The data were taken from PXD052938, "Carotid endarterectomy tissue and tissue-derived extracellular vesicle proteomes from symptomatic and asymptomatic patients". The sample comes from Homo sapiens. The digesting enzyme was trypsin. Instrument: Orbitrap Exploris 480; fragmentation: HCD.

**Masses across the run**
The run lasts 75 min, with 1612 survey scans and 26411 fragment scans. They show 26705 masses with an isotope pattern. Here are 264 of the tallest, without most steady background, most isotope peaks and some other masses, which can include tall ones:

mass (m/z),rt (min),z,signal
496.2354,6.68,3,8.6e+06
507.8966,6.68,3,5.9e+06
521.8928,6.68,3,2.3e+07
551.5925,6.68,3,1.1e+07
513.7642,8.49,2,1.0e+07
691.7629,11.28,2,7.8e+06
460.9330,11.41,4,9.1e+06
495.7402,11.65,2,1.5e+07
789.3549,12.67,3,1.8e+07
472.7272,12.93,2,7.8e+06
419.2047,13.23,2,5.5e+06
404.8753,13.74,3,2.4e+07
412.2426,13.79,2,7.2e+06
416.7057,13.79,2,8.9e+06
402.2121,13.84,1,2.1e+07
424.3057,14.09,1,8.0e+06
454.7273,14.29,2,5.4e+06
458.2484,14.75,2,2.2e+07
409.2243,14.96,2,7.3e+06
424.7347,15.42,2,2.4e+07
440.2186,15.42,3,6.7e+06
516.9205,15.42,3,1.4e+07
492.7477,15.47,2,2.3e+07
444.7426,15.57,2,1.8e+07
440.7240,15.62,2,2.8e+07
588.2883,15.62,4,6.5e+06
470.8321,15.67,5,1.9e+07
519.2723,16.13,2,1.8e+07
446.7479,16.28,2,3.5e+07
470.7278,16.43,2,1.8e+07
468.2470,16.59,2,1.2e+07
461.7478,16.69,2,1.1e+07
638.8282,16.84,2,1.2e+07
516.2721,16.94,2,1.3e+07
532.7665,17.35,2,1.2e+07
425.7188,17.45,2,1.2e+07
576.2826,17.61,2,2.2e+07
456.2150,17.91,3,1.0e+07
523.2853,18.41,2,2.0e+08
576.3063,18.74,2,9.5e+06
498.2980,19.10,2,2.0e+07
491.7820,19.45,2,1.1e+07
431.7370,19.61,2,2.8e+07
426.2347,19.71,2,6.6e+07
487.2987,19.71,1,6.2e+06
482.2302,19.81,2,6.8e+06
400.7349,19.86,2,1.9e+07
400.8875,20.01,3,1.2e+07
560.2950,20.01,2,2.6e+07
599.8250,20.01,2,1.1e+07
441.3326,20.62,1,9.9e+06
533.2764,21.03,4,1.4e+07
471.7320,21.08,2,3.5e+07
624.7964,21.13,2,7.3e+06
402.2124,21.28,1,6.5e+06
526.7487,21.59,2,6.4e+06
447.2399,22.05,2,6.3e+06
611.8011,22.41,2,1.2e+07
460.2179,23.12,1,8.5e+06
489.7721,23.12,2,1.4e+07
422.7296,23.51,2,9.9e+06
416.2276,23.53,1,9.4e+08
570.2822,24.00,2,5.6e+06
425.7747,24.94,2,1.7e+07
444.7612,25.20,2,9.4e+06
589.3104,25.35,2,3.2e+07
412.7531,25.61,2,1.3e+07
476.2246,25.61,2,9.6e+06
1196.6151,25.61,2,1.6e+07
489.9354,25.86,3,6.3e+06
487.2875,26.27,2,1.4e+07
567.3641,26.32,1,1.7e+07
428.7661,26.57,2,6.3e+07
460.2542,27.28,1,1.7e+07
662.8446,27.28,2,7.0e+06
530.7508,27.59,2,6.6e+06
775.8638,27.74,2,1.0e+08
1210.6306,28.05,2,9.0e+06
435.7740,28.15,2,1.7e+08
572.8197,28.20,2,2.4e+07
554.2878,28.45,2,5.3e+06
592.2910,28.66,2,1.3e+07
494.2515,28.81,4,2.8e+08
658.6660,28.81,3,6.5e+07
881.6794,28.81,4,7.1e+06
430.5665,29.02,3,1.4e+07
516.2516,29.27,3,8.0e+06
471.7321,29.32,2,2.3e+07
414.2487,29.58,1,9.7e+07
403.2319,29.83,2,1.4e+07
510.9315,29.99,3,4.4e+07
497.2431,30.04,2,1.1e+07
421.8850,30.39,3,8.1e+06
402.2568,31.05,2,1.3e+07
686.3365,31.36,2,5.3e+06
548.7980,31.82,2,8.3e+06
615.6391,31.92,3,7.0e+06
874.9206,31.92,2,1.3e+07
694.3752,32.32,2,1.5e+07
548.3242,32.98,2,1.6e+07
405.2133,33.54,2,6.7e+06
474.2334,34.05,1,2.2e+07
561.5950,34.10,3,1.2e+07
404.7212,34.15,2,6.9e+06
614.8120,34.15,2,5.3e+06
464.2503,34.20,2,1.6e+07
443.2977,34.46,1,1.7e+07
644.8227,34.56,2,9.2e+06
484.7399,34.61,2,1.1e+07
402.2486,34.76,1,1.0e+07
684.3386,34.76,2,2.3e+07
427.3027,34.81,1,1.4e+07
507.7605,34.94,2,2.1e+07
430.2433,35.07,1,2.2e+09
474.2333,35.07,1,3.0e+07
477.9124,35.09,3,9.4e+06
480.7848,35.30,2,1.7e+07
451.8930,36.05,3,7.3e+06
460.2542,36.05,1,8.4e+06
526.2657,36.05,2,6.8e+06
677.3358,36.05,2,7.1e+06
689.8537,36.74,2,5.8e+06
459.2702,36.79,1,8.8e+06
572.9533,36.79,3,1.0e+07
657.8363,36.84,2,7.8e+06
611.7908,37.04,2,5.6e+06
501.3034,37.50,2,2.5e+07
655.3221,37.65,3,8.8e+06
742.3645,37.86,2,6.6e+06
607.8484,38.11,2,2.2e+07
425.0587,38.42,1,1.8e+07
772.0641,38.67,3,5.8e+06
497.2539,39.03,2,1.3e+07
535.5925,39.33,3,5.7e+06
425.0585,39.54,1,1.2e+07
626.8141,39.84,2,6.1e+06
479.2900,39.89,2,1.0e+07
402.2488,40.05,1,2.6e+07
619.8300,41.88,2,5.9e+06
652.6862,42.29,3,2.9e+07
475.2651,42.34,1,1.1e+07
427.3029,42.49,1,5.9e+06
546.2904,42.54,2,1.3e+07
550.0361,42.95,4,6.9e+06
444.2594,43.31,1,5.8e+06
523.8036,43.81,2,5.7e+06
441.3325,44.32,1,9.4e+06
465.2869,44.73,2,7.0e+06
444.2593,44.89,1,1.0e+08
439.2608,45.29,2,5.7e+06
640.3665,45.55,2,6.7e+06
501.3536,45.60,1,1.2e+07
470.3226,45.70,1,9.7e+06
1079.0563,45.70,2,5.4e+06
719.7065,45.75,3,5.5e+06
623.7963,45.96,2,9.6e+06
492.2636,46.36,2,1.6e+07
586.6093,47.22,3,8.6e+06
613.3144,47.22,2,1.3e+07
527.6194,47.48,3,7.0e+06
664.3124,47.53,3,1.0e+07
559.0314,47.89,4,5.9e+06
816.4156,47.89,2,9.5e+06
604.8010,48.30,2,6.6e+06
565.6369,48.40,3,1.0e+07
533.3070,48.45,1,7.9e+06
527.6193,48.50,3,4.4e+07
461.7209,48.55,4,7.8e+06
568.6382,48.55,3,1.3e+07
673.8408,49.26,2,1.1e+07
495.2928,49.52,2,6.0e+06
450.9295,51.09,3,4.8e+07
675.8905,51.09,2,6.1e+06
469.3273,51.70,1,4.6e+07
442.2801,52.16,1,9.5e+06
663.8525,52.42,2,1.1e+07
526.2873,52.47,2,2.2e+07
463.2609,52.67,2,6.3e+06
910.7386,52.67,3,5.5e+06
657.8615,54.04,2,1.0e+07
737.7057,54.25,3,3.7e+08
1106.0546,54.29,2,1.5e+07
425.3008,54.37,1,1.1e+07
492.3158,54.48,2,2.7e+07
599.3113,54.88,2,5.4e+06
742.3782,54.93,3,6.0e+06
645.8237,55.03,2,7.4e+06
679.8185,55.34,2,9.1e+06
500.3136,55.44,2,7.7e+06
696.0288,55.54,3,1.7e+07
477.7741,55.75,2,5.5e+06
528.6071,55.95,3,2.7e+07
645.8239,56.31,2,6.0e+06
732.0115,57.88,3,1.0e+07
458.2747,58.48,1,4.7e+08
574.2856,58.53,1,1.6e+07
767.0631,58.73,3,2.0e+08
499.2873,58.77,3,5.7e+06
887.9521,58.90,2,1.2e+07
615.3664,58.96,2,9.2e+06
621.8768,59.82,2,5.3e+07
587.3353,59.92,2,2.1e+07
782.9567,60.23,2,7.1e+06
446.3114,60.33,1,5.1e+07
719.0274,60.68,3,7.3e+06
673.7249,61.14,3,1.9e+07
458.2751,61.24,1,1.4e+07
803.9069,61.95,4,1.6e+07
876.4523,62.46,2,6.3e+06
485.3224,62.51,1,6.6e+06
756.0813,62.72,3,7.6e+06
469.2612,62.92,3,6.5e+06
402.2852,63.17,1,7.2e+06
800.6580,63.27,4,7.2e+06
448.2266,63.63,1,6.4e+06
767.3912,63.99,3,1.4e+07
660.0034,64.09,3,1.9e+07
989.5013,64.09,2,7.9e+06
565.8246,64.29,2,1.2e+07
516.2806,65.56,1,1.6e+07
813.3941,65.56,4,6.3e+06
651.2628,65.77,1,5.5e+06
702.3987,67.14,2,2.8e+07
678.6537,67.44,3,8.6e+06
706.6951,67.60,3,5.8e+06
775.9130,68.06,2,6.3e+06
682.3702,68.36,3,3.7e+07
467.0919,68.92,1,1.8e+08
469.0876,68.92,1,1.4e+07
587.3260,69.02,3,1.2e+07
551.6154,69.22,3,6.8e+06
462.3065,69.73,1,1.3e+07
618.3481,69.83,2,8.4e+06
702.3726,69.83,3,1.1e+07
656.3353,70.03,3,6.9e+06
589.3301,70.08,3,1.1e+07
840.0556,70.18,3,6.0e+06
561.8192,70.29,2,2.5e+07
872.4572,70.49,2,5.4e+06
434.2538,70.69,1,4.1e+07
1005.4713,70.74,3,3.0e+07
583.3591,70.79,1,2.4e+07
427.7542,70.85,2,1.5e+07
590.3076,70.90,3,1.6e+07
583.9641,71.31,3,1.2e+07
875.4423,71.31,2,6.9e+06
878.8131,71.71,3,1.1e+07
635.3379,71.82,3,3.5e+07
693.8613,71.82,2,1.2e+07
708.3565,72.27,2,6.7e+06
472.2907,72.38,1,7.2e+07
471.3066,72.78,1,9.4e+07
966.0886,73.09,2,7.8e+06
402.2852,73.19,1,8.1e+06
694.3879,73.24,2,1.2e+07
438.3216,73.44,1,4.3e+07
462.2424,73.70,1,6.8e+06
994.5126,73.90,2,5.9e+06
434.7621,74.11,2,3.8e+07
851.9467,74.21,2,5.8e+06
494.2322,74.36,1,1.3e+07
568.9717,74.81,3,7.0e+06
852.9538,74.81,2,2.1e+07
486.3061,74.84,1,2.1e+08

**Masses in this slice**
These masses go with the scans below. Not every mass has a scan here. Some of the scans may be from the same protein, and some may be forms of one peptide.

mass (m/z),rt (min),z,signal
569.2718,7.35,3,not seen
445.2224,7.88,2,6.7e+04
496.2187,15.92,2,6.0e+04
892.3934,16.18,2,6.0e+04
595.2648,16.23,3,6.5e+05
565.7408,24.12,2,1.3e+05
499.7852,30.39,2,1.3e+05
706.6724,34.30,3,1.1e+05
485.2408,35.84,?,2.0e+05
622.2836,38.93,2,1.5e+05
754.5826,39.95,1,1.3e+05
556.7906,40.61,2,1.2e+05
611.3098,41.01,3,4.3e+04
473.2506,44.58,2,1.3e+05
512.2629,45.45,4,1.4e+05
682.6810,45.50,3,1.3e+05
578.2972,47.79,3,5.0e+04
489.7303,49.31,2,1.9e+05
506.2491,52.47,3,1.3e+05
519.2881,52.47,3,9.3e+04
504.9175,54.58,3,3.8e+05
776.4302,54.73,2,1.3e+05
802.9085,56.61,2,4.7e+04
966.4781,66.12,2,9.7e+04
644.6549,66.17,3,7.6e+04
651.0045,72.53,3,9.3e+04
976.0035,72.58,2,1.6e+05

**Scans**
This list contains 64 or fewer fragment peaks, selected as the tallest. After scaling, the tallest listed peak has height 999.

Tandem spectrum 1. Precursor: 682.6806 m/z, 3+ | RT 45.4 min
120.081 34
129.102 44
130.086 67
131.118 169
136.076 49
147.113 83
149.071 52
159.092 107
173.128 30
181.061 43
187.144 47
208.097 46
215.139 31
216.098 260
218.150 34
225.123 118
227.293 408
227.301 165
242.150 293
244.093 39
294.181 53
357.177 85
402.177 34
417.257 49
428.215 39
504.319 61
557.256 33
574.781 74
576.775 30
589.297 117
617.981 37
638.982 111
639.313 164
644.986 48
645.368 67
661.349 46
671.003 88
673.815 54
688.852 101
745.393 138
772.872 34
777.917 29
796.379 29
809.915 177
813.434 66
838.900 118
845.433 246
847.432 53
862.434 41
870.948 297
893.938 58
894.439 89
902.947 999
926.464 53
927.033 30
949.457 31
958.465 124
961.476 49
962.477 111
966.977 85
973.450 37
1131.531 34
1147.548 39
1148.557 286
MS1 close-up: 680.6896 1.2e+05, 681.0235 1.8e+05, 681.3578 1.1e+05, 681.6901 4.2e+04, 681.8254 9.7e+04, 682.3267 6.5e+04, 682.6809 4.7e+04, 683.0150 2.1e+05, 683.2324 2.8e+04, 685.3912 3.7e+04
Interpreted peaks: y1-H2O 129.102, y1-NH3 130.086, y1 147.113, b2-NH3 225.123, b2 242.150, int QD 244.093, b3 357.177, y3 417.257, b4 428.215, b5 557.256, y16 3+ 644.986, y5 645.368, parent-CH4SO 3+ 661.349, y11 2+ 688.852, y12 2+ 745.393, y13-CH4SO 2+ 777.917, y13 2+ 809.915, y14-CH4SO 2+ 813.434, y14 2+ 845.433, y15-CH4SO 2+ 870.948, y15-H2O 2+ 893.938, y15-NH3 2+ 894.439, y15 2+ 902.947, y16-NH3 2+ 958.465, y16 2+ 966.977
Best match: LQDAEIARLM(+15.99)EDLDRNK 99%
Looks chimeric with: SQWNNDNPLFK, charge 2, m/z 681.83; its peaks: b2 216.098, y2 294.181, b3 402.177, y4 504.319, y7 847.432, y8 961.476, y9 1147.548

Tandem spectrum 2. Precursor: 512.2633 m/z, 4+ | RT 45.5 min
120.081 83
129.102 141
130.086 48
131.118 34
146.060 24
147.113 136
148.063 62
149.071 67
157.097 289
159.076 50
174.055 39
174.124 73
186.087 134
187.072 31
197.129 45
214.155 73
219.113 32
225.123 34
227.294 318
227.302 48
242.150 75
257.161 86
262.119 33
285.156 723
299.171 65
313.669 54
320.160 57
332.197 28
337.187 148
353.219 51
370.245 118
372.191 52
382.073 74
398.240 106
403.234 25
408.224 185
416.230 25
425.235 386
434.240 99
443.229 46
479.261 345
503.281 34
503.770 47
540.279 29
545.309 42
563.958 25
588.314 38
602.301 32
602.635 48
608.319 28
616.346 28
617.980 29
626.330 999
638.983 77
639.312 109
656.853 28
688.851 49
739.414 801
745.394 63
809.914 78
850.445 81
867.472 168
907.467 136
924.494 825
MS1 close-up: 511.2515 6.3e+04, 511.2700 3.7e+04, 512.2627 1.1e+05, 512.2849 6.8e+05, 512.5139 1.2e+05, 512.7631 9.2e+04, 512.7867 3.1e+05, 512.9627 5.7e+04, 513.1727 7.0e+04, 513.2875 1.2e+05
The same neutral mass as scan 1, at another charge and at about the same time. Shared peaks include scan 1's b2, y1, y11 2+, y12 2+ and y13 2+.
Interpreted peaks: y1-H2O 129.102, y1-NH3 130.086, y1 147.113, a2 214.155, b2-NH3 225.123, b2 242.150, y6-NH3 2+ 372.191, y13 3+ 540.279, y14 3+ 563.958, y15 3+ 602.301, y15 3+ isotope 602.635, y11-CH4SO 2+ 656.853, y11 2+ 688.851, y12 2+ 745.394, y13 2+ 809.914
Best match: LQDAEIARLM(+15.99)EDLDRNK 90%

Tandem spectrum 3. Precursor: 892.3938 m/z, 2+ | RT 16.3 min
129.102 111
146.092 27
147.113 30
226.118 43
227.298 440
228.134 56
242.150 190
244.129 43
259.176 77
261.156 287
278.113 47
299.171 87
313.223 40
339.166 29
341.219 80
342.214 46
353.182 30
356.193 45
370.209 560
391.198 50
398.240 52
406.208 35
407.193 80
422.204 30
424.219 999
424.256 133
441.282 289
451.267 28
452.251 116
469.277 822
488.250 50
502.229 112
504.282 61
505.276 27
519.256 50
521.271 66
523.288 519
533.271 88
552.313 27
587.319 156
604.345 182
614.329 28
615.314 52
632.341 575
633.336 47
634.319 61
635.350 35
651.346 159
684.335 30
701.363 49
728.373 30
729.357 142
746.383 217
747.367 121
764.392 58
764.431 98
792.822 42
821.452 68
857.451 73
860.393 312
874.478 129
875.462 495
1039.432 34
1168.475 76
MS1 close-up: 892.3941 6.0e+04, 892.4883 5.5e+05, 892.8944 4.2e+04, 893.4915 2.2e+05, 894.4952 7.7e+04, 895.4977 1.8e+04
Interpreted peaks: y1-H2O 129.102, y1 147.113, y3 391.198, y5-NH3 502.229, y5 519.256, y6-CH4SO 552.313, y8 860.393, b9 1039.432, b10 1168.475
Best match: RPDEVPDDDEPAGPM(+15.99)K 90%

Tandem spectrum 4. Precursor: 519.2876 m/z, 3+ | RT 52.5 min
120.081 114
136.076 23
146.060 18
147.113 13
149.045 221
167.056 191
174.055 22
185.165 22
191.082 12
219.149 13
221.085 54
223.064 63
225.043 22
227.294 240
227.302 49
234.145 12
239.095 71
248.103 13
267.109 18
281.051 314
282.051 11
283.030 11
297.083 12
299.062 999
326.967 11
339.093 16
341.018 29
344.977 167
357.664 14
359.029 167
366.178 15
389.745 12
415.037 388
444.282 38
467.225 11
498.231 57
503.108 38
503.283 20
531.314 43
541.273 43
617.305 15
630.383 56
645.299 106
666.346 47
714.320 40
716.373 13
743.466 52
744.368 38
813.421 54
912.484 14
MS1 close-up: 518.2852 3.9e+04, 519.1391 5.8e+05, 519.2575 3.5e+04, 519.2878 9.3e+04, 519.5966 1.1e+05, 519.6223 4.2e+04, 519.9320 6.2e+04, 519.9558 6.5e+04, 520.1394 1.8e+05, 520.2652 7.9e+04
Interpreted peaks: y1 147.113, y2 234.145, b2 267.109, b6 2+ 357.664, b3 366.178, y4 444.282, b4 467.225, y5 531.314, y6 630.383, b6 714.320, y7 743.466
Best match: HEVTGW(+3.99)VLVSPLSK 40%

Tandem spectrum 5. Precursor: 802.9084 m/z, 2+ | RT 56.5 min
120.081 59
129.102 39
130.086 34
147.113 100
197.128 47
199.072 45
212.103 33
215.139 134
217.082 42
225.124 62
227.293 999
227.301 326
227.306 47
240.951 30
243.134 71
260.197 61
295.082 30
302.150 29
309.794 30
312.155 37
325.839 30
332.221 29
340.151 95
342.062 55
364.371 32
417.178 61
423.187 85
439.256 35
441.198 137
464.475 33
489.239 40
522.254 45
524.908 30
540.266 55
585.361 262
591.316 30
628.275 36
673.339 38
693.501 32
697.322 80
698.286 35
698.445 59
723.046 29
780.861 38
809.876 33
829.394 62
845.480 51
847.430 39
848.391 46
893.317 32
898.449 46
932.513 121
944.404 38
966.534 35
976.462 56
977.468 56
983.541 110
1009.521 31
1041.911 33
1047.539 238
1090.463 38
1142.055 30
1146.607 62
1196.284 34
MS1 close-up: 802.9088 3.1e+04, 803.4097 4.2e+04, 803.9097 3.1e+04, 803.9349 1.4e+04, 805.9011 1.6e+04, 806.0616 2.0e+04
Interpreted peaks: y1-H2O 129.102, y1-NH3 130.086, y1 147.113, a2 215.139, b2-H2O 225.124, b2 243.134, y2 260.197, b3-H2O 340.151, int IPEV 439.256, b4-H2O 441.198, b5-H2O 540.266, y5 585.361, y6 698.445, y7 845.480, y8 932.513, y9-CH4SO 983.541, y9 1047.539, y10 1146.607
Best match: ELDTVDSM(+15.99)IPEVIK 99%

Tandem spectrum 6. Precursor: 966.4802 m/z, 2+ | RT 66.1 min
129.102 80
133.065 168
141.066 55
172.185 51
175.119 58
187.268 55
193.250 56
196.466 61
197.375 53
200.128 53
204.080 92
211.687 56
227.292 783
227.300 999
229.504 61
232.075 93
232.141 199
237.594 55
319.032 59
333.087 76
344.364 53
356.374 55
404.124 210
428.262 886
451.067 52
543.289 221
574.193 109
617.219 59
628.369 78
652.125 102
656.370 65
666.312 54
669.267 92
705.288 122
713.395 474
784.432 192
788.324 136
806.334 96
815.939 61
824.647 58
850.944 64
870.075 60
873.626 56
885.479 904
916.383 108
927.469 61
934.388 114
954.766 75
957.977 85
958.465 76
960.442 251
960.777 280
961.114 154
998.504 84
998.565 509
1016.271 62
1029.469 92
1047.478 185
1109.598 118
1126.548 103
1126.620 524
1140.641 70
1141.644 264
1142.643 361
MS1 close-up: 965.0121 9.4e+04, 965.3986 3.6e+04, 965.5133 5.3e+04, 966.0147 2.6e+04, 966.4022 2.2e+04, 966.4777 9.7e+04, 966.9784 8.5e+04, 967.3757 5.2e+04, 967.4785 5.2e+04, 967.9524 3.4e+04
Interpreted peaks: y1 175.119, a2 204.080, b2 232.075, y2 232.141, int C(+57.02)GD 333.087, b4 404.124, y4 428.262, y5 543.289, b6-H2O 574.193, y6 656.370, b7 705.288, y7 713.395, y8 784.432, b8-H2O 788.324, b8 806.334, y17 2+ 850.944, y9 885.479, b9-H2O 916.383, b9 934.388, y10 998.565, b10-H2O 1029.469, b10 1047.478, y11-NH3 1109.598, y11 1126.620
Best match: AC(+57.02)GDSTLTQITAGLDPVGR 99%

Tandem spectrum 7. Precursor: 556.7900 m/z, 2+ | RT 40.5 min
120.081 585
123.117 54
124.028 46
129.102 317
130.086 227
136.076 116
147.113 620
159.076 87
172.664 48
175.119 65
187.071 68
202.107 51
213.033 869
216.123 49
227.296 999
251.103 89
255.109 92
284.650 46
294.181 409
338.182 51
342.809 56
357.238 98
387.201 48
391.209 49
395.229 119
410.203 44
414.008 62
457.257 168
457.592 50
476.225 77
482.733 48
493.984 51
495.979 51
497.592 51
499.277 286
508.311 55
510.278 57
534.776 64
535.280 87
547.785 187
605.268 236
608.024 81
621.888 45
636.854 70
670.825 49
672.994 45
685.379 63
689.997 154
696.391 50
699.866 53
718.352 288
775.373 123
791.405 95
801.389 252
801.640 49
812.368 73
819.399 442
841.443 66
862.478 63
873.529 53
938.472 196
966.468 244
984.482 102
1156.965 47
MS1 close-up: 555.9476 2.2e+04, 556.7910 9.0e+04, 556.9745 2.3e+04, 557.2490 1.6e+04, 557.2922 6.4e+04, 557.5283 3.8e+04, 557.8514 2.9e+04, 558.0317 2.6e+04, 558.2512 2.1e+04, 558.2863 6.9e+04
Interpreted peaks: immonium F 120.081, y1-H2O 129.102, y1-NH3 130.086, y1 147.113, b2-NH3 255.109, y2 294.181, y3 395.229, b7 2+ 410.203, b4 476.225, y8 2+ 499.277, y4 508.311, parent-H2O 2+ 547.785, b5 605.268, b6 718.352, a7 791.405, b7-H2O 801.389, b7 819.399, y7 841.443, a8 938.472, b8 966.468
Best match: DRGFELTFK 99%

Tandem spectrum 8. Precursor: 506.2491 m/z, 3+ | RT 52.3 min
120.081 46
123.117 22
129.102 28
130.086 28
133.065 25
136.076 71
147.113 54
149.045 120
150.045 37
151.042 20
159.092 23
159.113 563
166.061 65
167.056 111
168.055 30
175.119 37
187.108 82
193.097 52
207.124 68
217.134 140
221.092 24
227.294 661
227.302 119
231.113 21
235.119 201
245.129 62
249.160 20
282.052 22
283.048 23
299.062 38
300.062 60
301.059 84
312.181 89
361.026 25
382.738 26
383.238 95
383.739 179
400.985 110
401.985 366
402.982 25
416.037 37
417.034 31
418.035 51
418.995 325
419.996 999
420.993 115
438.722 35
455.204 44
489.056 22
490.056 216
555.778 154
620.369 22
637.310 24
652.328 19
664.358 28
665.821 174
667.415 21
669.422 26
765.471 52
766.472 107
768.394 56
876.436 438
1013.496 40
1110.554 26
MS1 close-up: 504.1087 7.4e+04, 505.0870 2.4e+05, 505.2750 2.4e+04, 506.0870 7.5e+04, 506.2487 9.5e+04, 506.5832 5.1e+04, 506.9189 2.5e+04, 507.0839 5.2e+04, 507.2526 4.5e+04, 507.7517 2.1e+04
Interpreted peaks: immonium Y 136.076, immonium W 159.092, a2 159.113, y1 175.119, b2 187.108, y6 2+ 438.722, int GYPH 455.204, y8 2+ 555.778, y9 2+ 637.310, y4 664.358, y10 2+ 665.821, y6 876.436, y7 1013.496, y8 1110.554
Best match: SVGYPHPDW(+3.99)IWR 45%; or SVGYPHPDWIW(+3.99)R 45%
The site of the modification is ambiguous.

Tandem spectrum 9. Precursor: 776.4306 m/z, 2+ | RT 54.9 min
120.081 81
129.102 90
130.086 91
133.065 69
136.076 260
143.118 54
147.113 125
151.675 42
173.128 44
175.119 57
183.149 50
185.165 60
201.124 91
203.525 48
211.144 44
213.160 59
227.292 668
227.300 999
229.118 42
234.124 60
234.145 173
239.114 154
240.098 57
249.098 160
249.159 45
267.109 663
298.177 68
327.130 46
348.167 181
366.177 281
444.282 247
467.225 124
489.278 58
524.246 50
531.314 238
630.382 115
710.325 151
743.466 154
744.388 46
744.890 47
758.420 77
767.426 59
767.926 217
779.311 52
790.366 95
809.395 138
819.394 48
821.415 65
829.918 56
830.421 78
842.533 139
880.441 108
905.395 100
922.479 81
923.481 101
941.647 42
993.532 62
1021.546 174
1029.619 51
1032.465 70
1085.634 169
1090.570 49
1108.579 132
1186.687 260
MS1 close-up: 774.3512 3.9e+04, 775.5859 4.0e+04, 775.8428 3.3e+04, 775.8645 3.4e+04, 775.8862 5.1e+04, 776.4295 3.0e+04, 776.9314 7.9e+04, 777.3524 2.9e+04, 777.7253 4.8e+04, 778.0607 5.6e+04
Interpreted peaks: y1-H2O 129.102, y1-NH3 130.086, y1 147.113, int VT-CO 173.128, int PL-CO 183.149, int VL-CO 185.165, int VT 201.124, int PL 211.144, int VL 213.160, int EV 229.118, y2 234.145, a2 239.114, b2-H2O 249.098, b2 267.109, int SPL 298.177, b3-H2O 348.167, b3 366.177, y4 444.282, b4 467.225, b5 524.246, y5 531.314, y6 630.382, b6 710.325, y7 743.466, parent-H2O 2+ 767.426, b7 809.395, y8 842.533, b8 922.479, b9 1021.546, y10 1085.634, b10-H2O 1090.570, b10 1108.579, y11 1186.687
Best match: HEVTGWVLVSPLSK 99%

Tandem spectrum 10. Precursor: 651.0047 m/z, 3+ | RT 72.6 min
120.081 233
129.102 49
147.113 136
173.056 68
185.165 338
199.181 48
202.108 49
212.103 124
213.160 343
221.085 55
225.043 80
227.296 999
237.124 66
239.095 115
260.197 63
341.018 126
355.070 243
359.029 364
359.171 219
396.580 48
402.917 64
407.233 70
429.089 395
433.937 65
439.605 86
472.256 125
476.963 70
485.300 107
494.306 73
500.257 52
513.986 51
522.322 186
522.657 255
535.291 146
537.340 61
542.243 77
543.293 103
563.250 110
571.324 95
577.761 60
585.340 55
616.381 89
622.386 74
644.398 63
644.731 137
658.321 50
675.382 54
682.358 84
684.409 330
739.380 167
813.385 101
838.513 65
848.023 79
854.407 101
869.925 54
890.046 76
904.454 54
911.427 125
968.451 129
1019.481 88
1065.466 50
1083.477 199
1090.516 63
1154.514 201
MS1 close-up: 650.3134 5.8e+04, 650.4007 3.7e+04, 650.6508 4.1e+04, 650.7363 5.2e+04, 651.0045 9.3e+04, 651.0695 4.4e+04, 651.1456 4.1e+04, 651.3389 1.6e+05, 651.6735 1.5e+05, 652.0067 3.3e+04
Interpreted peaks: immonium F 120.081, y1-H2O 129.102, y1 147.113, a2 185.165, b2 213.160, y2 260.197, int PNF 359.171, y3 407.233, int LPNF 472.256, y4 535.291, b5 537.340, y10 2+ 542.243, int PNFLA 543.293, y11 2+ 577.761, int PNFLAN(+0.98) 658.321, y6-CH4SO 675.382, y5 682.358, b6 684.409, y6 739.380, y15 2+ 813.385, y7 854.407, y16 2+ 869.925, y9-CH4SO 904.454, y8 911.427, y9 968.451, y10-CH4SO 1019.481, y10-H2O 1065.466, y10 1083.477, y11-CH4SO 1090.516, y11 1154.514
Best match: VILPNFLAN(+0.98)GGDGFQM(+15.99)IK 99%

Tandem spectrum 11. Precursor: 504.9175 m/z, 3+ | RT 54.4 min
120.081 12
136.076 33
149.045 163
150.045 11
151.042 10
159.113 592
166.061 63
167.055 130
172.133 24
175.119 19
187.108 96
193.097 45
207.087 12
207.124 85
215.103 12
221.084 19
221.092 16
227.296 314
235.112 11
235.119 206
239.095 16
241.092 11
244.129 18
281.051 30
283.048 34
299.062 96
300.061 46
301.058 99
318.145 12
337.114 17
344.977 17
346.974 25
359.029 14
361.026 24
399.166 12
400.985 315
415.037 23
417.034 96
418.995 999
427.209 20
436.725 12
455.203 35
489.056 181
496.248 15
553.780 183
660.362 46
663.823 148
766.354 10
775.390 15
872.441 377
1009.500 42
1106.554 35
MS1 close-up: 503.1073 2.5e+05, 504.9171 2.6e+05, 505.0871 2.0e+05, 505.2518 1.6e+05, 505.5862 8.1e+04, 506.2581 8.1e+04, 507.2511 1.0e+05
Interpreted peaks: immonium Y 136.076, a2 159.113, y1 175.119, b2 187.108, b3 244.129, int GYP 318.145, int PDW 399.166, y6 2+ 436.725, int GYPH 455.203, y7-H2O 2+ 496.248, y8 2+ 553.780, y4 660.362, y10 2+ 663.823, y5 775.390, y6 872.441, y7 1009.500, y8 1106.554
Best match: SVGYPHPDWIWR 99%

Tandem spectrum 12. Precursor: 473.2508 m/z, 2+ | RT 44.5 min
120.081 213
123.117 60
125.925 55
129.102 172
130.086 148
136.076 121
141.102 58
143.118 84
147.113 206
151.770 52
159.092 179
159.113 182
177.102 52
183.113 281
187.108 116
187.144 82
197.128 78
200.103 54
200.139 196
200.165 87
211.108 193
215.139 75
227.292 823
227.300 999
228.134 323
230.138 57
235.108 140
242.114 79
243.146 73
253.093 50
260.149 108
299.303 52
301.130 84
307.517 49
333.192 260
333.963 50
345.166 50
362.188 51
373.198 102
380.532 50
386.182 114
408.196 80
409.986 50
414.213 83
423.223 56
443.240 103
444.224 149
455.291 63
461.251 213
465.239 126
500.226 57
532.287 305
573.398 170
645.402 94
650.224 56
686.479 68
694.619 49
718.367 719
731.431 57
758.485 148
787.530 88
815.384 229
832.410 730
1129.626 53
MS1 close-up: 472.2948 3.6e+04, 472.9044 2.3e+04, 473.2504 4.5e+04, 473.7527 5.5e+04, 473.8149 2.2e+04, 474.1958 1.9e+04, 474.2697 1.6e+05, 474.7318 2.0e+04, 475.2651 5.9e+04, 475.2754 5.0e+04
Interpreted peaks: y1-H2O 129.102, y1-NH3 130.086, y1 147.113, immonium W 159.092, int AQ 200.103, a2 200.139, b2-NH3 211.108, b2 228.134, int NW 301.130, y2 333.192, int WAQ 386.182, y6-NH3 2+ 408.196, b3 414.213, y3-H2O 443.240, y3-NH3 444.224, y3 461.251, int NWAQ 500.226, y4 532.287, y5 718.367, y6-NH3 815.384, y6 832.410
Best match: INWAQWK 99%

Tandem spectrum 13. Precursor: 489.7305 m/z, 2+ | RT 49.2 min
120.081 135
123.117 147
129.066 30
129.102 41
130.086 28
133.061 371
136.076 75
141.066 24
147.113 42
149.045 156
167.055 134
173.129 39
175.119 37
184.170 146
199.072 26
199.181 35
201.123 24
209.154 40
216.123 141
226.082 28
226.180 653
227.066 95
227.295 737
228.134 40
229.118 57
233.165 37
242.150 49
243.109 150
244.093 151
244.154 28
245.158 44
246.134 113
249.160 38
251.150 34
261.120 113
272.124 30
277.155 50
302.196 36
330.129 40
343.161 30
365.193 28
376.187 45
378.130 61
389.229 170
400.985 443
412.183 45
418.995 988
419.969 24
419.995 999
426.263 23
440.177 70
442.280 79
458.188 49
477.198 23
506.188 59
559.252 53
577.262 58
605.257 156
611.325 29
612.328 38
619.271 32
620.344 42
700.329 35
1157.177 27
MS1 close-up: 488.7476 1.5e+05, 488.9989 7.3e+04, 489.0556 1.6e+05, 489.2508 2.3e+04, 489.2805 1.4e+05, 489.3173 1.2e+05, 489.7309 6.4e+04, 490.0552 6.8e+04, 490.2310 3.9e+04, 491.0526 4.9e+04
Interpreted peaks: immonium F 120.081, y1 133.061, b2-H2O 226.082, b2-NH3 227.066, y2-H2O 243.109, b2 244.093, y2 261.120, y3-NH3 343.161, b5 619.271, y5 620.344, b6-H2O 700.329
Best match: DQDLFVQN 80%

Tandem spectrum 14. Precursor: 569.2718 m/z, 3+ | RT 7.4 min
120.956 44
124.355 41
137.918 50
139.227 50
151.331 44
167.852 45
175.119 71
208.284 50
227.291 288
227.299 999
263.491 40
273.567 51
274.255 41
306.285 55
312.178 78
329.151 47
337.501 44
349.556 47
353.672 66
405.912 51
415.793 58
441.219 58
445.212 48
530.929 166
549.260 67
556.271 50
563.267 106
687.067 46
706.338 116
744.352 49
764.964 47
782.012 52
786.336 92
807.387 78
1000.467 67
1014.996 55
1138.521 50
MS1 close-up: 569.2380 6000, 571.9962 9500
Interpreted peaks: y1 175.119, y2 312.178, b5 2+ 329.151, y5 2+ 353.672, y3 441.219, y12 3+ 530.929, parent-H2O 3+ 563.267, y5 706.338, b6 786.336, y6 807.387, b8 1000.467
Best match: DERQQELTHQEHR 99%

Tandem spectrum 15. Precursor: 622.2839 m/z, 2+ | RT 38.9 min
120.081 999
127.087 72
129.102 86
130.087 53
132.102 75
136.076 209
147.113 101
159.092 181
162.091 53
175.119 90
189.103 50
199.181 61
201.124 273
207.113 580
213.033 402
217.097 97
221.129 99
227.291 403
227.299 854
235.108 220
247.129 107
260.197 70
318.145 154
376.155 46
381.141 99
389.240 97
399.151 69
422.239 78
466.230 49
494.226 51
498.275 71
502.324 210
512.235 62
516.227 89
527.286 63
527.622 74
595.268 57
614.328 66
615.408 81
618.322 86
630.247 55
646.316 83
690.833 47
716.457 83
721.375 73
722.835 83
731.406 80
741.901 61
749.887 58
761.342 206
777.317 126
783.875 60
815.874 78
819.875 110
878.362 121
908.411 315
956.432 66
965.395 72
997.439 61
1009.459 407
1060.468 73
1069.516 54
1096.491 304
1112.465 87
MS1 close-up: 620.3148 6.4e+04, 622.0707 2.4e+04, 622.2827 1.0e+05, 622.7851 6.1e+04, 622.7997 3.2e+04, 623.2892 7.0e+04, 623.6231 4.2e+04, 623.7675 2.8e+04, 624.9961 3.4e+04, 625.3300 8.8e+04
Interpreted peaks: immonium F 120.081, y1 132.102, a2 207.113, b2-H2O 217.097, b2 235.108, y2 247.129, b3-H2O 318.145, y5 646.316, y6 761.342, y7 908.411, b8 997.439, y8 1009.459, y9 1096.491, b9 1112.465
Best match: FSTFDRDQDL 99%

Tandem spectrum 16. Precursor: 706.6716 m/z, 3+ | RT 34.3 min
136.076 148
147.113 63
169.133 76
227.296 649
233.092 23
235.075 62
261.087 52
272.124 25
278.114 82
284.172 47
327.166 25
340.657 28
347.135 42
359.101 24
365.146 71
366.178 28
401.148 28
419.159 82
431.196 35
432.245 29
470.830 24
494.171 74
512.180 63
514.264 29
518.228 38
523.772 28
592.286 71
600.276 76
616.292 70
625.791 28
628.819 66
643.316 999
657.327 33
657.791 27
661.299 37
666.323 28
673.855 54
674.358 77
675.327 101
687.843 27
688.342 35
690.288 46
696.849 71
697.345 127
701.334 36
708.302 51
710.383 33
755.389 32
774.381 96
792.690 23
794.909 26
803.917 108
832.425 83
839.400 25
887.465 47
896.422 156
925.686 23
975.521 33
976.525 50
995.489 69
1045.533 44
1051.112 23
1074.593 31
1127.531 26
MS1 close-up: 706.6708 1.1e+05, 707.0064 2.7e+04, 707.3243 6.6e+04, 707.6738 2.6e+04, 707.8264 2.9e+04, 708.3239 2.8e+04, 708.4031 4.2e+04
Interpreted peaks: immonium Y 136.076, y1 147.113, b2-NH3 261.087, b2 278.114, y2 284.172, b3-H2O 347.135, b3 365.146, int PGPN 366.178, int SM(+15.99)PV 431.196, b4-H2O 494.171, b4 512.180, y4 514.264, y11 2+ 628.819, y12 2+ 657.327, y5 661.299, b6-H2O 690.288, y13-H2O 2+ 696.849, y13-NH3 2+ 697.345, b6 708.302, y6-CH4SO 710.383, y14 2+ 755.389, y6 774.381, y15-H2O 2+ 794.909, y15 2+ 803.917, y7 887.465, y9 1045.533
Best match: YNSM(+15.99)PVPGPNGTILM(+15.99)ETHK 99%

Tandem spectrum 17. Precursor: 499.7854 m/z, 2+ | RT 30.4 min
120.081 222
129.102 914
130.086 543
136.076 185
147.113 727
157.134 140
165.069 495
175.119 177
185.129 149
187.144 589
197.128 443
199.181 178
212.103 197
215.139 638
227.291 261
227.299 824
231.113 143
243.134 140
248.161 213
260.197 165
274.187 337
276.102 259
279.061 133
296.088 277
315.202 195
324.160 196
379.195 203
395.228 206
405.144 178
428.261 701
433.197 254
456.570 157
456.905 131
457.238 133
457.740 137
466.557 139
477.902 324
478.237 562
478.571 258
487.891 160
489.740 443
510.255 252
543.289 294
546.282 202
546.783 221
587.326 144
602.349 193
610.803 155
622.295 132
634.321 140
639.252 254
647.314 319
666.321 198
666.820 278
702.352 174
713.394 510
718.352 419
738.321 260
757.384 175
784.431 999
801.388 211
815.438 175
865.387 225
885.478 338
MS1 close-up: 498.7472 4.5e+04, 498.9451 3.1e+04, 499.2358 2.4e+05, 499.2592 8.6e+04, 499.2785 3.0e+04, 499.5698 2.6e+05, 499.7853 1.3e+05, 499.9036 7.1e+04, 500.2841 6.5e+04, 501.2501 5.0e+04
Relative to scan 6, this peptide measures about 933.39 Da lighter. The peaks in common include that scan's y1, y4, y5, y7, y8 and y9.
Interpreted peaks: y1 175.119, a2 187.144, b2-H2O 197.128, b2 215.139, y4 428.261, y5 543.289, y7 713.394, y8 784.431, y9 885.478
Best match: ITAGLDPVGR 99%

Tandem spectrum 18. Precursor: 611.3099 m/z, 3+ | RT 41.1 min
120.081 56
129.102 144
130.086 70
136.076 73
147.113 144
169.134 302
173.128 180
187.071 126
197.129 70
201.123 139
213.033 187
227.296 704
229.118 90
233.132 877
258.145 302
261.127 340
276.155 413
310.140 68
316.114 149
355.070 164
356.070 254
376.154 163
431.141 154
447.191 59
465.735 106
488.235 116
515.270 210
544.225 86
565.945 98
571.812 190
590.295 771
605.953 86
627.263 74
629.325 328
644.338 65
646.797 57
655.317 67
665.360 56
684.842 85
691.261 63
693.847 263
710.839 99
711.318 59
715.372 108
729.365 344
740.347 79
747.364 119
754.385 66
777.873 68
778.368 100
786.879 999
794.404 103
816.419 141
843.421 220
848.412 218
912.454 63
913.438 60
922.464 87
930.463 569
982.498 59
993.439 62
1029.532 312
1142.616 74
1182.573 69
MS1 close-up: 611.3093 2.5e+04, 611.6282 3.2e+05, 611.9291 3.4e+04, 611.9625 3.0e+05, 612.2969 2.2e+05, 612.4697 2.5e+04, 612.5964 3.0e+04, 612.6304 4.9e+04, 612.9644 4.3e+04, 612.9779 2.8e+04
Interpreted peaks: no assignments
Best match: none found

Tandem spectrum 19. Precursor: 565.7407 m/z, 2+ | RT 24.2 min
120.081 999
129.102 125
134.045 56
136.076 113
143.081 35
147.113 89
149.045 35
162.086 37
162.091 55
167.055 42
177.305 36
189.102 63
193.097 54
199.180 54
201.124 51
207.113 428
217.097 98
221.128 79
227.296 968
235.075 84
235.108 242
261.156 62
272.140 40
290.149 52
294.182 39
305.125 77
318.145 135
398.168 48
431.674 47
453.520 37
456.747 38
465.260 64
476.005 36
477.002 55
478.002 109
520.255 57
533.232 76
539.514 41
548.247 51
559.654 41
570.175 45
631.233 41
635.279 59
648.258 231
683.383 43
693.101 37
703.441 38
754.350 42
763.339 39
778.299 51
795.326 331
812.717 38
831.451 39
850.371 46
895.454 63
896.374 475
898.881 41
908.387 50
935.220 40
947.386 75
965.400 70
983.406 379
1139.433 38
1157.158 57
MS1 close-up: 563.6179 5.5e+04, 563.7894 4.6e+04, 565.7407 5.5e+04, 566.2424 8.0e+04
Compared with scan 15, this peptide measures about 113.09 Da lighter. Recurring here: that scan's b2. Moved by the same mass: that scan's y2 to 134.045 (y1 here), y5 to 533.232 (y4 here), y6 to 648.258 (y5 here), y7 to 795.326 (y6 here), y8 to 896.374 (y7 here).
Interpreted peaks: immonium F 120.081, y1 134.045, a2 207.113, b2-H2O 217.097, b2 235.108, b3-H2O 318.145, y6 2+ 398.168, int TFDR 520.255, y4 533.232, y5-NH3 631.233, y5 648.258, b6 754.350, y6-NH3 778.299, y6 795.326, y7 896.374, y8-H2O 965.400, y8 983.406
Best match: FSTFDRDQD 99%

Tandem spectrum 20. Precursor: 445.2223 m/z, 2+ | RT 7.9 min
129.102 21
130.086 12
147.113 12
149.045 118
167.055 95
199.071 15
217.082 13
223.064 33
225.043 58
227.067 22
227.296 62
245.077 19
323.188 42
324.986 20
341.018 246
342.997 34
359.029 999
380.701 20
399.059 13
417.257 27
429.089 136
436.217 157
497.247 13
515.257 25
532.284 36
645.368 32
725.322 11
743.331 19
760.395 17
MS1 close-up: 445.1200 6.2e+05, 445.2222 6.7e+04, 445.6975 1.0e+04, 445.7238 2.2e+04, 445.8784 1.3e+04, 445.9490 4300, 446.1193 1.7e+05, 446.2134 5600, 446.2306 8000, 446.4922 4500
Compared with scan 1, this peptide measures about 1156.59 Da lighter. Shared peaks include that scan's y1, y3 and y5.
Interpreted peaks: y1-H2O 129.102, y1-NH3 130.086, y1 147.113, a2 217.082, b2-H2O 227.067, b2 245.077, y5 2+ 323.188, y6 2+ 380.701, y3 417.257, parent-H2O 2+ 436.217, y4-NH3 515.257, y4 532.284, y5 645.368, b6-H2O 725.322, b6 743.331, y6 760.395
Best match: EDLDRNK 99%

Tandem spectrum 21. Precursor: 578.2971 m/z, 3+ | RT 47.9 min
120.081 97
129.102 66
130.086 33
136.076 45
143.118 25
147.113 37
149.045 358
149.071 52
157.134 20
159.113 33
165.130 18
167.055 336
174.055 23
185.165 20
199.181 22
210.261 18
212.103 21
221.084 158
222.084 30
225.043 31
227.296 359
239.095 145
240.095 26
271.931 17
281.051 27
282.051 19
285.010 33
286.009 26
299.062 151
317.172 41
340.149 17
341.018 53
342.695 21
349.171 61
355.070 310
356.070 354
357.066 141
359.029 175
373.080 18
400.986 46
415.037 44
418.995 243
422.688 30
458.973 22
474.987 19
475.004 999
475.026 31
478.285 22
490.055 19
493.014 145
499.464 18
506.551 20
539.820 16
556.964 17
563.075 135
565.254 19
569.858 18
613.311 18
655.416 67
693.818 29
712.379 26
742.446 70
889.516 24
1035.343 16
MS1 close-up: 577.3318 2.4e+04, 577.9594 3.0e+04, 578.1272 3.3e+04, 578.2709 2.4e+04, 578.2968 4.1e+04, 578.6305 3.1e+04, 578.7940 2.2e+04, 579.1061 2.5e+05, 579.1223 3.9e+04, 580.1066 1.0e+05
Interpreted peaks: immonium F 120.081, y1-H2O 129.102, y1-NH3 130.086, y1 147.113, a2 157.134, b6 2+ 349.171, b7 2+ 422.688, parent-CH4SO 3+ 556.964, y6 655.416, y7 742.446, y8 889.516
Best match: AIHDLM(+15.99)M(+15.99)FSGPQILK 90%

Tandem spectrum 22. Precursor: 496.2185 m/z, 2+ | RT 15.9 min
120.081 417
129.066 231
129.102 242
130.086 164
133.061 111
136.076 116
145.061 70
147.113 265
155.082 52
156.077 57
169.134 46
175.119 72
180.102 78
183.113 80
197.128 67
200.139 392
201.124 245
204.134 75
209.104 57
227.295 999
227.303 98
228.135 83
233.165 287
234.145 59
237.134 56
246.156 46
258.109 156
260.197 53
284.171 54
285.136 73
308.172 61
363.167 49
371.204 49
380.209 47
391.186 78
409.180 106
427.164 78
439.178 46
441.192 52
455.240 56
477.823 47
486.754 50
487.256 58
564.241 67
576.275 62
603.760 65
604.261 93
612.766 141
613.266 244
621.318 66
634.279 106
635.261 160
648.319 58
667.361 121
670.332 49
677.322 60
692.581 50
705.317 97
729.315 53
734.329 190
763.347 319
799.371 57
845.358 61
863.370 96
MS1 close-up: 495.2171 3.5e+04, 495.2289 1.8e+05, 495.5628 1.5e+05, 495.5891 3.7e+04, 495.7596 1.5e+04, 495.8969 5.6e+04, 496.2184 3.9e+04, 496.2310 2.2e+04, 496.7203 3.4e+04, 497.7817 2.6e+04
Interpreted peaks: immonium F 120.081, b2 129.066, y1 133.061, b3 258.109, y3-CH4SO 363.167, y3 427.164, y5 635.261, y6-CH4SO 670.332, y6 734.329, y7-CH4SO 799.371, y7-H2O 845.358, y7 863.370
Best match: GAEVAHFM(+15.99)N 98%

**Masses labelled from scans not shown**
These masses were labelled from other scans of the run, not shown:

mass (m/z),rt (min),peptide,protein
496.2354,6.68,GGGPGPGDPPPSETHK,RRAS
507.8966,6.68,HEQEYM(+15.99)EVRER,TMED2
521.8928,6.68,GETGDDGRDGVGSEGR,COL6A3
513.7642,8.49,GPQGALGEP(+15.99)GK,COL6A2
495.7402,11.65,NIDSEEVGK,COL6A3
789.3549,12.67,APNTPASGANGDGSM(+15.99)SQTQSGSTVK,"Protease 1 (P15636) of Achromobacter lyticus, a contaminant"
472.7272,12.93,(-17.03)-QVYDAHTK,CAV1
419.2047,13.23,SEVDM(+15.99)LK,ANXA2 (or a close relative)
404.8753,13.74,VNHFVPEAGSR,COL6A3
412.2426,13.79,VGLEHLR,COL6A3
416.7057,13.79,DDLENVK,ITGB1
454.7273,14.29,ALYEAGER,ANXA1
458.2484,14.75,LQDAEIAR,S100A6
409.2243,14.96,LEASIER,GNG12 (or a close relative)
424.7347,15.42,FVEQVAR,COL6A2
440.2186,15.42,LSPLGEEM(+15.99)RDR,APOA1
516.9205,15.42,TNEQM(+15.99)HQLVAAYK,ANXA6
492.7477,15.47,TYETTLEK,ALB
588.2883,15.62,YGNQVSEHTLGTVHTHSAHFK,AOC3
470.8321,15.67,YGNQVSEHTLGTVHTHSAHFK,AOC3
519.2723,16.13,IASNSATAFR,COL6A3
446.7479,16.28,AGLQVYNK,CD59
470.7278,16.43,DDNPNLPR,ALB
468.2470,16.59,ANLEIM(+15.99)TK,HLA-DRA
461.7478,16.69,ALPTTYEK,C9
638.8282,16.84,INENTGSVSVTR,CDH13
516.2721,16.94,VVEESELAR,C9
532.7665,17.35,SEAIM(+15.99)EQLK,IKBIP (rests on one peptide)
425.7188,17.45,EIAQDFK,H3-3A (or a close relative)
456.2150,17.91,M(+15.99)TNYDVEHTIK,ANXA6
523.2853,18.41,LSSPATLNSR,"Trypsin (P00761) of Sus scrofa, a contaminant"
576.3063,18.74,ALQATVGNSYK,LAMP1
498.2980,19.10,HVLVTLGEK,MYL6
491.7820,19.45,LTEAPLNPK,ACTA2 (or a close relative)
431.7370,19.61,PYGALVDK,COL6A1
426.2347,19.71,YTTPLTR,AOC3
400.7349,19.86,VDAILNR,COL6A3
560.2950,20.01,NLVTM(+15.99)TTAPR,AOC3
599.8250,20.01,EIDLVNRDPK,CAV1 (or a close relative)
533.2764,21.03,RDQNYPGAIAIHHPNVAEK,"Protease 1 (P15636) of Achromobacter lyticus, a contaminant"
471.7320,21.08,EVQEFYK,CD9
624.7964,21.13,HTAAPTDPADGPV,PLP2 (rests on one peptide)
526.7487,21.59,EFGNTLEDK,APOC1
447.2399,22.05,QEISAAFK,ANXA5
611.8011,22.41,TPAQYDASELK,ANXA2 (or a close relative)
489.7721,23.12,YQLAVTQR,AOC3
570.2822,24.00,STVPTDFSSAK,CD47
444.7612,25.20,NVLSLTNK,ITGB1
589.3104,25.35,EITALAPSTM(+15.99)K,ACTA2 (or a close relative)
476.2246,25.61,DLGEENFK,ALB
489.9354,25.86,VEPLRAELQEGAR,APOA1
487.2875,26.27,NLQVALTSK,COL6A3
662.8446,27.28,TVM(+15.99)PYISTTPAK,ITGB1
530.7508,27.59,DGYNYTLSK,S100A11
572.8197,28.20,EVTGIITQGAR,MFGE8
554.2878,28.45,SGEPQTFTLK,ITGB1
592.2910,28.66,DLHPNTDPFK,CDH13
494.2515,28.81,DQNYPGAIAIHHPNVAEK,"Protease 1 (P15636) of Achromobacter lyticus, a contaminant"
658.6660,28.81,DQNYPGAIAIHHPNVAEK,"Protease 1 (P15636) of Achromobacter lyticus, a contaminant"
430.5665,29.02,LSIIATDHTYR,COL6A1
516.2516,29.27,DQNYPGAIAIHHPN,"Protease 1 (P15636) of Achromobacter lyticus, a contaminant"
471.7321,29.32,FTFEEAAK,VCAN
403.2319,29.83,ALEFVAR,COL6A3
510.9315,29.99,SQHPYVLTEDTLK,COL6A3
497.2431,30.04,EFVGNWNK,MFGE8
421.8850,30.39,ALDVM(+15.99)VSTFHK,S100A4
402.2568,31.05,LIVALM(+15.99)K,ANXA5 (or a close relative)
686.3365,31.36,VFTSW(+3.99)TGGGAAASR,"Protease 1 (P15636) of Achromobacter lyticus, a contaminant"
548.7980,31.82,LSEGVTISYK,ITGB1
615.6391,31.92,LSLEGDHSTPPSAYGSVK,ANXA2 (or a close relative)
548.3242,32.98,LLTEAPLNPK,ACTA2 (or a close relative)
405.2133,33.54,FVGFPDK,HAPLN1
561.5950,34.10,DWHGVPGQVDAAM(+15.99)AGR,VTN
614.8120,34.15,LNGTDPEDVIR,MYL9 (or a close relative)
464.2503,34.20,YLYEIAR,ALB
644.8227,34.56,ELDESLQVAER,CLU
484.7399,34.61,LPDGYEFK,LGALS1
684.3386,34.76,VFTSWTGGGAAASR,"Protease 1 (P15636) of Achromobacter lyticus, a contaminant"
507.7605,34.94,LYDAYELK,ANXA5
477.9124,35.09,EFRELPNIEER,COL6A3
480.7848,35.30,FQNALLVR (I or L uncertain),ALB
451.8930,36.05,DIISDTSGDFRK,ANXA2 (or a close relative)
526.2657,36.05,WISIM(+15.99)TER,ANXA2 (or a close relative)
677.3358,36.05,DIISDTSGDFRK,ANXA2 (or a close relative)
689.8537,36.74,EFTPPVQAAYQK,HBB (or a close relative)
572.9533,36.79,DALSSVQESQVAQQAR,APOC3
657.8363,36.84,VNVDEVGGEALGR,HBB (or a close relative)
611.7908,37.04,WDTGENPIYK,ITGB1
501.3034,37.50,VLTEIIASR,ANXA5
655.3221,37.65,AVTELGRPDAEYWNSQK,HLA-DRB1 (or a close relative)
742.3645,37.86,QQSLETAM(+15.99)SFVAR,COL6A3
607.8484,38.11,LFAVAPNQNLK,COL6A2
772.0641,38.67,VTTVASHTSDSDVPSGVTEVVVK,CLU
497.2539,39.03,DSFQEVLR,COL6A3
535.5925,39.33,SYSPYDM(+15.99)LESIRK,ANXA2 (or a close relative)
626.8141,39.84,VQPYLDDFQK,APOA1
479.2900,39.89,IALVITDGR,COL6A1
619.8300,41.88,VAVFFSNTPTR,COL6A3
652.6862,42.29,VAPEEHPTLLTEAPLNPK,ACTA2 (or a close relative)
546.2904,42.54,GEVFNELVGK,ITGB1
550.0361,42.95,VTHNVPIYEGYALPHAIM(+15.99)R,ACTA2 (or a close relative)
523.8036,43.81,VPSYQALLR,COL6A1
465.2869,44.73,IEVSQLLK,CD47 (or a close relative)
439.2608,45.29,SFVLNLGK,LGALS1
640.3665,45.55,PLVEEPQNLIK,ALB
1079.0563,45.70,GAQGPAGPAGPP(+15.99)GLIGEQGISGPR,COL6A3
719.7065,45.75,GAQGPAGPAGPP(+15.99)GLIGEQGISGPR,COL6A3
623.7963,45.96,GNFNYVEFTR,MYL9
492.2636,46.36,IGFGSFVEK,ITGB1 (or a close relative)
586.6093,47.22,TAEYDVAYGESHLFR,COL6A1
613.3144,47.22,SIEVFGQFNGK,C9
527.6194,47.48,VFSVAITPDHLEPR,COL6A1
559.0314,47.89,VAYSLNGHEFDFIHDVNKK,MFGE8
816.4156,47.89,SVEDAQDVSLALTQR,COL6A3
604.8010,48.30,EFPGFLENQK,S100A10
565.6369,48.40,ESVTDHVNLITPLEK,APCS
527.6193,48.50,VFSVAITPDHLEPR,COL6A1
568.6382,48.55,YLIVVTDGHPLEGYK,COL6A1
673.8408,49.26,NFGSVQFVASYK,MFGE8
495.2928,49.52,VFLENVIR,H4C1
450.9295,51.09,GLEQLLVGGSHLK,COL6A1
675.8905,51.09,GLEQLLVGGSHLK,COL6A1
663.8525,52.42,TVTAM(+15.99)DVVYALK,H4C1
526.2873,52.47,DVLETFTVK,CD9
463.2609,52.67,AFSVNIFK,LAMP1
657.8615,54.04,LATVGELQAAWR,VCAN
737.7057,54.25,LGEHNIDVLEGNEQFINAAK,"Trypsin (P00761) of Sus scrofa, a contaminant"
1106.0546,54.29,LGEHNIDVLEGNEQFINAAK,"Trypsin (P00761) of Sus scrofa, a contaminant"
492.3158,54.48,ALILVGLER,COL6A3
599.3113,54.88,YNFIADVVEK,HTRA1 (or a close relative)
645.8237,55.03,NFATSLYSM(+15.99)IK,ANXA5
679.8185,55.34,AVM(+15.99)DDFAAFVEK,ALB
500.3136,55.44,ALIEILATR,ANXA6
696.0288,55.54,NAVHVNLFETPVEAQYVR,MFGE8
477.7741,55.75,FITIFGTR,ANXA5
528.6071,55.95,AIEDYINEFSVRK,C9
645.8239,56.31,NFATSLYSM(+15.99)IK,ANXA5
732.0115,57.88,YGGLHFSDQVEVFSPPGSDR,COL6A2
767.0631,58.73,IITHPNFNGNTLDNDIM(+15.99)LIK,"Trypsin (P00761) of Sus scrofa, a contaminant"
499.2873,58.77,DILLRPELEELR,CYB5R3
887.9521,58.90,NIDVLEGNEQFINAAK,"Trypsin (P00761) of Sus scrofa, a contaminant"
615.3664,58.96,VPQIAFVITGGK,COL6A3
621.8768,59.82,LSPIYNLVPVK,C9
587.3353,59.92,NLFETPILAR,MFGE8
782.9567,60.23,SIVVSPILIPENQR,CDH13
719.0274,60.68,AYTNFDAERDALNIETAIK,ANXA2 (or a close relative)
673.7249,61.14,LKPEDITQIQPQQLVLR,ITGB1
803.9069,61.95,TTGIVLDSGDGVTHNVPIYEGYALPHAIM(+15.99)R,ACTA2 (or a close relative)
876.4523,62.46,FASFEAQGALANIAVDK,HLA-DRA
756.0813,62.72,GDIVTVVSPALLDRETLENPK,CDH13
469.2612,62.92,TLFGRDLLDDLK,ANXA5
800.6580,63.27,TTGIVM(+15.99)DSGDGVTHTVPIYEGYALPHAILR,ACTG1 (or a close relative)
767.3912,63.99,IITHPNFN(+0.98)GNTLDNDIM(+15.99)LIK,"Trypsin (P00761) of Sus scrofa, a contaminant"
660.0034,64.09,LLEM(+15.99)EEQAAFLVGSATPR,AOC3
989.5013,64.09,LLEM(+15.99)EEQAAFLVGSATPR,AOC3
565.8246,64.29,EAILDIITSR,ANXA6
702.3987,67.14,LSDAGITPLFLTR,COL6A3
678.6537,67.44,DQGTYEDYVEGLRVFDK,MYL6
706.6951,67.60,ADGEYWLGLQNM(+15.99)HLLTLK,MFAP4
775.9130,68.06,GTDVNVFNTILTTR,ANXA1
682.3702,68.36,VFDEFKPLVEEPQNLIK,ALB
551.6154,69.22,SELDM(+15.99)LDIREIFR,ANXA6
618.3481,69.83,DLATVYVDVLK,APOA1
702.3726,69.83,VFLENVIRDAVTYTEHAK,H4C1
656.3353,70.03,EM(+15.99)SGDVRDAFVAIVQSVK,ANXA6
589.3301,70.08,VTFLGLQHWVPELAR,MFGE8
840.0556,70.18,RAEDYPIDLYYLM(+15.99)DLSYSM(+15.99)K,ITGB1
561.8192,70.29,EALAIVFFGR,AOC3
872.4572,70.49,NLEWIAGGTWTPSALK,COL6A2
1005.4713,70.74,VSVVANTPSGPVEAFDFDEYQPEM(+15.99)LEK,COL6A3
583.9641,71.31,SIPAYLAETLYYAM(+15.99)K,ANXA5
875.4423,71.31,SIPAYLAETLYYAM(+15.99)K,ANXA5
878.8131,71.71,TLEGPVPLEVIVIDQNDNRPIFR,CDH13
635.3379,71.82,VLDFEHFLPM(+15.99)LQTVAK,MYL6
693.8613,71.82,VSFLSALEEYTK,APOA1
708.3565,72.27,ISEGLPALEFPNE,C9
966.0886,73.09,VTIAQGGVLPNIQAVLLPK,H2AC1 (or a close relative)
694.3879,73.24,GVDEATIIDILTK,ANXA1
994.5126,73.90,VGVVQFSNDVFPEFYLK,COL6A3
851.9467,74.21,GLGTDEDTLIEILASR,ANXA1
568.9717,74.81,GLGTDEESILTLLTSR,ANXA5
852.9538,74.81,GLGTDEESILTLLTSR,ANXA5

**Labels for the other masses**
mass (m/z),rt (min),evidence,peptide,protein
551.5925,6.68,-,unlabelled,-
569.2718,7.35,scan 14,DERQQELTHQEHR,VCL
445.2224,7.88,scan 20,EDLDRNK,S100A6 (or a close relative)
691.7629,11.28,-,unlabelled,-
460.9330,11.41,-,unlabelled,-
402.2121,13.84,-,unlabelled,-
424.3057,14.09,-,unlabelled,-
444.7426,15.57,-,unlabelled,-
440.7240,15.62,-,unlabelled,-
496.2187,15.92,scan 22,GAEVAHFM(+15.99)N,NT5E
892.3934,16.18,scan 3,RPDEVPDDDEPAGPM(+15.99)K,NPTN
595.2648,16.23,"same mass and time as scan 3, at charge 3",RPDEVPDDDEPAGPM(+15.99)K,NPTN
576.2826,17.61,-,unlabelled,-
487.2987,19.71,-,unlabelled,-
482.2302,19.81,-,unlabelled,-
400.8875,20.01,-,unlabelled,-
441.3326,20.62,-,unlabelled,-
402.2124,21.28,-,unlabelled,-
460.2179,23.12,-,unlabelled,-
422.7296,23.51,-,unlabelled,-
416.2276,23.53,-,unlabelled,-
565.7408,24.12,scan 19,FSTFDRDQD,MFAP4
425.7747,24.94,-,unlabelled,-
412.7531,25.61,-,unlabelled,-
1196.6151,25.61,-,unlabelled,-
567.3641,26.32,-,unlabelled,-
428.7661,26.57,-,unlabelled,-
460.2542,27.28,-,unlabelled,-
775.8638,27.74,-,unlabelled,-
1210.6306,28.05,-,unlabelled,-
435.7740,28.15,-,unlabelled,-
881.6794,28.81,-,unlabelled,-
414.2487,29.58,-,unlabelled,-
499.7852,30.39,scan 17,ITAGLDPVGR,GNB2
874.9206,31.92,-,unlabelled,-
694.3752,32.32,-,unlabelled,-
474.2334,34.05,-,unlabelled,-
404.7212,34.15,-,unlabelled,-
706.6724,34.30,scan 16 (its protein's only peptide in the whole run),YNSM(+15.99)PVPGPNGTILM(+15.99)ETHK,SLC31A1 (rests on one peptide)
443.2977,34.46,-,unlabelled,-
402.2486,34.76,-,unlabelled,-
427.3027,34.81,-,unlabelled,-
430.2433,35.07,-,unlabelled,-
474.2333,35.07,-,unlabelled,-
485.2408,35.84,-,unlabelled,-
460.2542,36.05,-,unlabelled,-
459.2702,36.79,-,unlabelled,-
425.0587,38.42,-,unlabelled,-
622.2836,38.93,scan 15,FSTFDRDQDL,MFAP4
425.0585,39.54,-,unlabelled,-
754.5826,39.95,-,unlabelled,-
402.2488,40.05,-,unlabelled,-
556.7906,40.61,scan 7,DRGFELTFK,DDOST
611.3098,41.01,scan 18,unlabelled,-
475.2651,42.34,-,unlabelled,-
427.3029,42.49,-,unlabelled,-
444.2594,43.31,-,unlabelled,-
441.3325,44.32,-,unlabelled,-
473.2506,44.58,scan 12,INWAQWK,MFAP4
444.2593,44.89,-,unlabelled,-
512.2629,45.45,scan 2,LQDAEIARLM(+15.99)EDLDRNK,S100A6
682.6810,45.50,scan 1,LQDAEIARLM(+15.99)EDLDRNK,S100A6
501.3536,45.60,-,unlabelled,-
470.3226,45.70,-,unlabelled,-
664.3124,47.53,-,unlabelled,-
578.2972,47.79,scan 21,AIHDLM(+15.99)M(+15.99)FSGPQILK,ABCC1
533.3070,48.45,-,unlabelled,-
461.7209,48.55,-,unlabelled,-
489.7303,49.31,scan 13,DQDLFVQN (uncertain),"MFAP4, if the peptide is right"
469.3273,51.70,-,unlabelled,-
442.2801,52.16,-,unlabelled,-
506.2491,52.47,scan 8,SVGYPHPDW(+3.99)IWR (site uncertain),NPTN
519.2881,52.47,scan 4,HEVTGW(+3.99)VLVSPLSK (only a guess),"IGFBP7, if the peptide is right"
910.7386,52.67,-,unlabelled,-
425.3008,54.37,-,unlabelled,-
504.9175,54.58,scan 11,SVGYPHPDWIWR,NPTN
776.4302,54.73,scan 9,HEVTGWVLVSPLSK,IGFBP7
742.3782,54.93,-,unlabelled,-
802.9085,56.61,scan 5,ELDTVDSM(+15.99)IPEVIK,ABCC1
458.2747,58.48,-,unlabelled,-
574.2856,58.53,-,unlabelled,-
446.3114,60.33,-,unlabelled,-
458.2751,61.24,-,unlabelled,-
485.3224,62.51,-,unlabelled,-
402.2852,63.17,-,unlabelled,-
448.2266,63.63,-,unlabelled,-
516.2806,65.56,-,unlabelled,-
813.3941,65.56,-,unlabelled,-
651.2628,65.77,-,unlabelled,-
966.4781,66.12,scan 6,AC(+57.02)GDSTLTQITAGLDPVGR,GNB2
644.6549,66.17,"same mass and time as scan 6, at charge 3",AC(+57.02)GDSTLTQITAGLDPVGR,GNB2
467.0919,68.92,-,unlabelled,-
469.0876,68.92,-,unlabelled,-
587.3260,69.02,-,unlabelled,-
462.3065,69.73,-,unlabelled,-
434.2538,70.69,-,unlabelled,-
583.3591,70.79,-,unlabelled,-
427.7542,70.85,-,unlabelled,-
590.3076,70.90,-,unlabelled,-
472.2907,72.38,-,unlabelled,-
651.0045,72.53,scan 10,VILPNFLAN(+0.98)GGDGFQM(+15.99)IK,NT5E
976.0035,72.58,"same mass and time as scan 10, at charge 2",VILPNFLAN(+0.98)GGDGFQM(+15.99)IK,NT5E
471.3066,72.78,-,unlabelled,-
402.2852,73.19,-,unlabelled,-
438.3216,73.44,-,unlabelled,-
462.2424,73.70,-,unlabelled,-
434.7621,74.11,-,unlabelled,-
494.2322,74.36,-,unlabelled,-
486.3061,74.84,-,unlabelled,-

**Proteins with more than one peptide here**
- Scans 1, 2 and 20: 2 peptides of Protein S100-A6 (S100A6, P06703). These scans cover residues 48-64 of its 90 residues. 1 of the peptides could also come from a close relative.
- Scans 3, 8 and 11: 2 peptides of Neuroplastin (NPTN, Q9Y639). These scans cover residues 261-272 and 365-380 of its 398 residues.
- Scans 5 and 21: 2 peptides of Multidrug resistance-associated protein 1 (ABCC1, P33527). These scans cover residues 333-347 and 1079-1092 of its 1531 residues.
- Scans 6 and 17: 2 peptides of Guanine nucleotide-binding protein G(I)/G(S)/G(T) subunit beta-2 (GNB2, P62879). These scans cover residues 24-42 of its 340 residues.
- Scans 10 and 22: 2 peptides of 5'-nucleotidase (NT5E, P21589). These scans cover residues 98-106 and 495-512 of its 574 residues.
- Scans 12, 15 and 19: 3 peptides of Microfibril-associated glycoprotein 4 (MFAP4, P55083). These scans cover residues 185-194 and 233-239 of its 255 residues. Scan 13 may belong here too.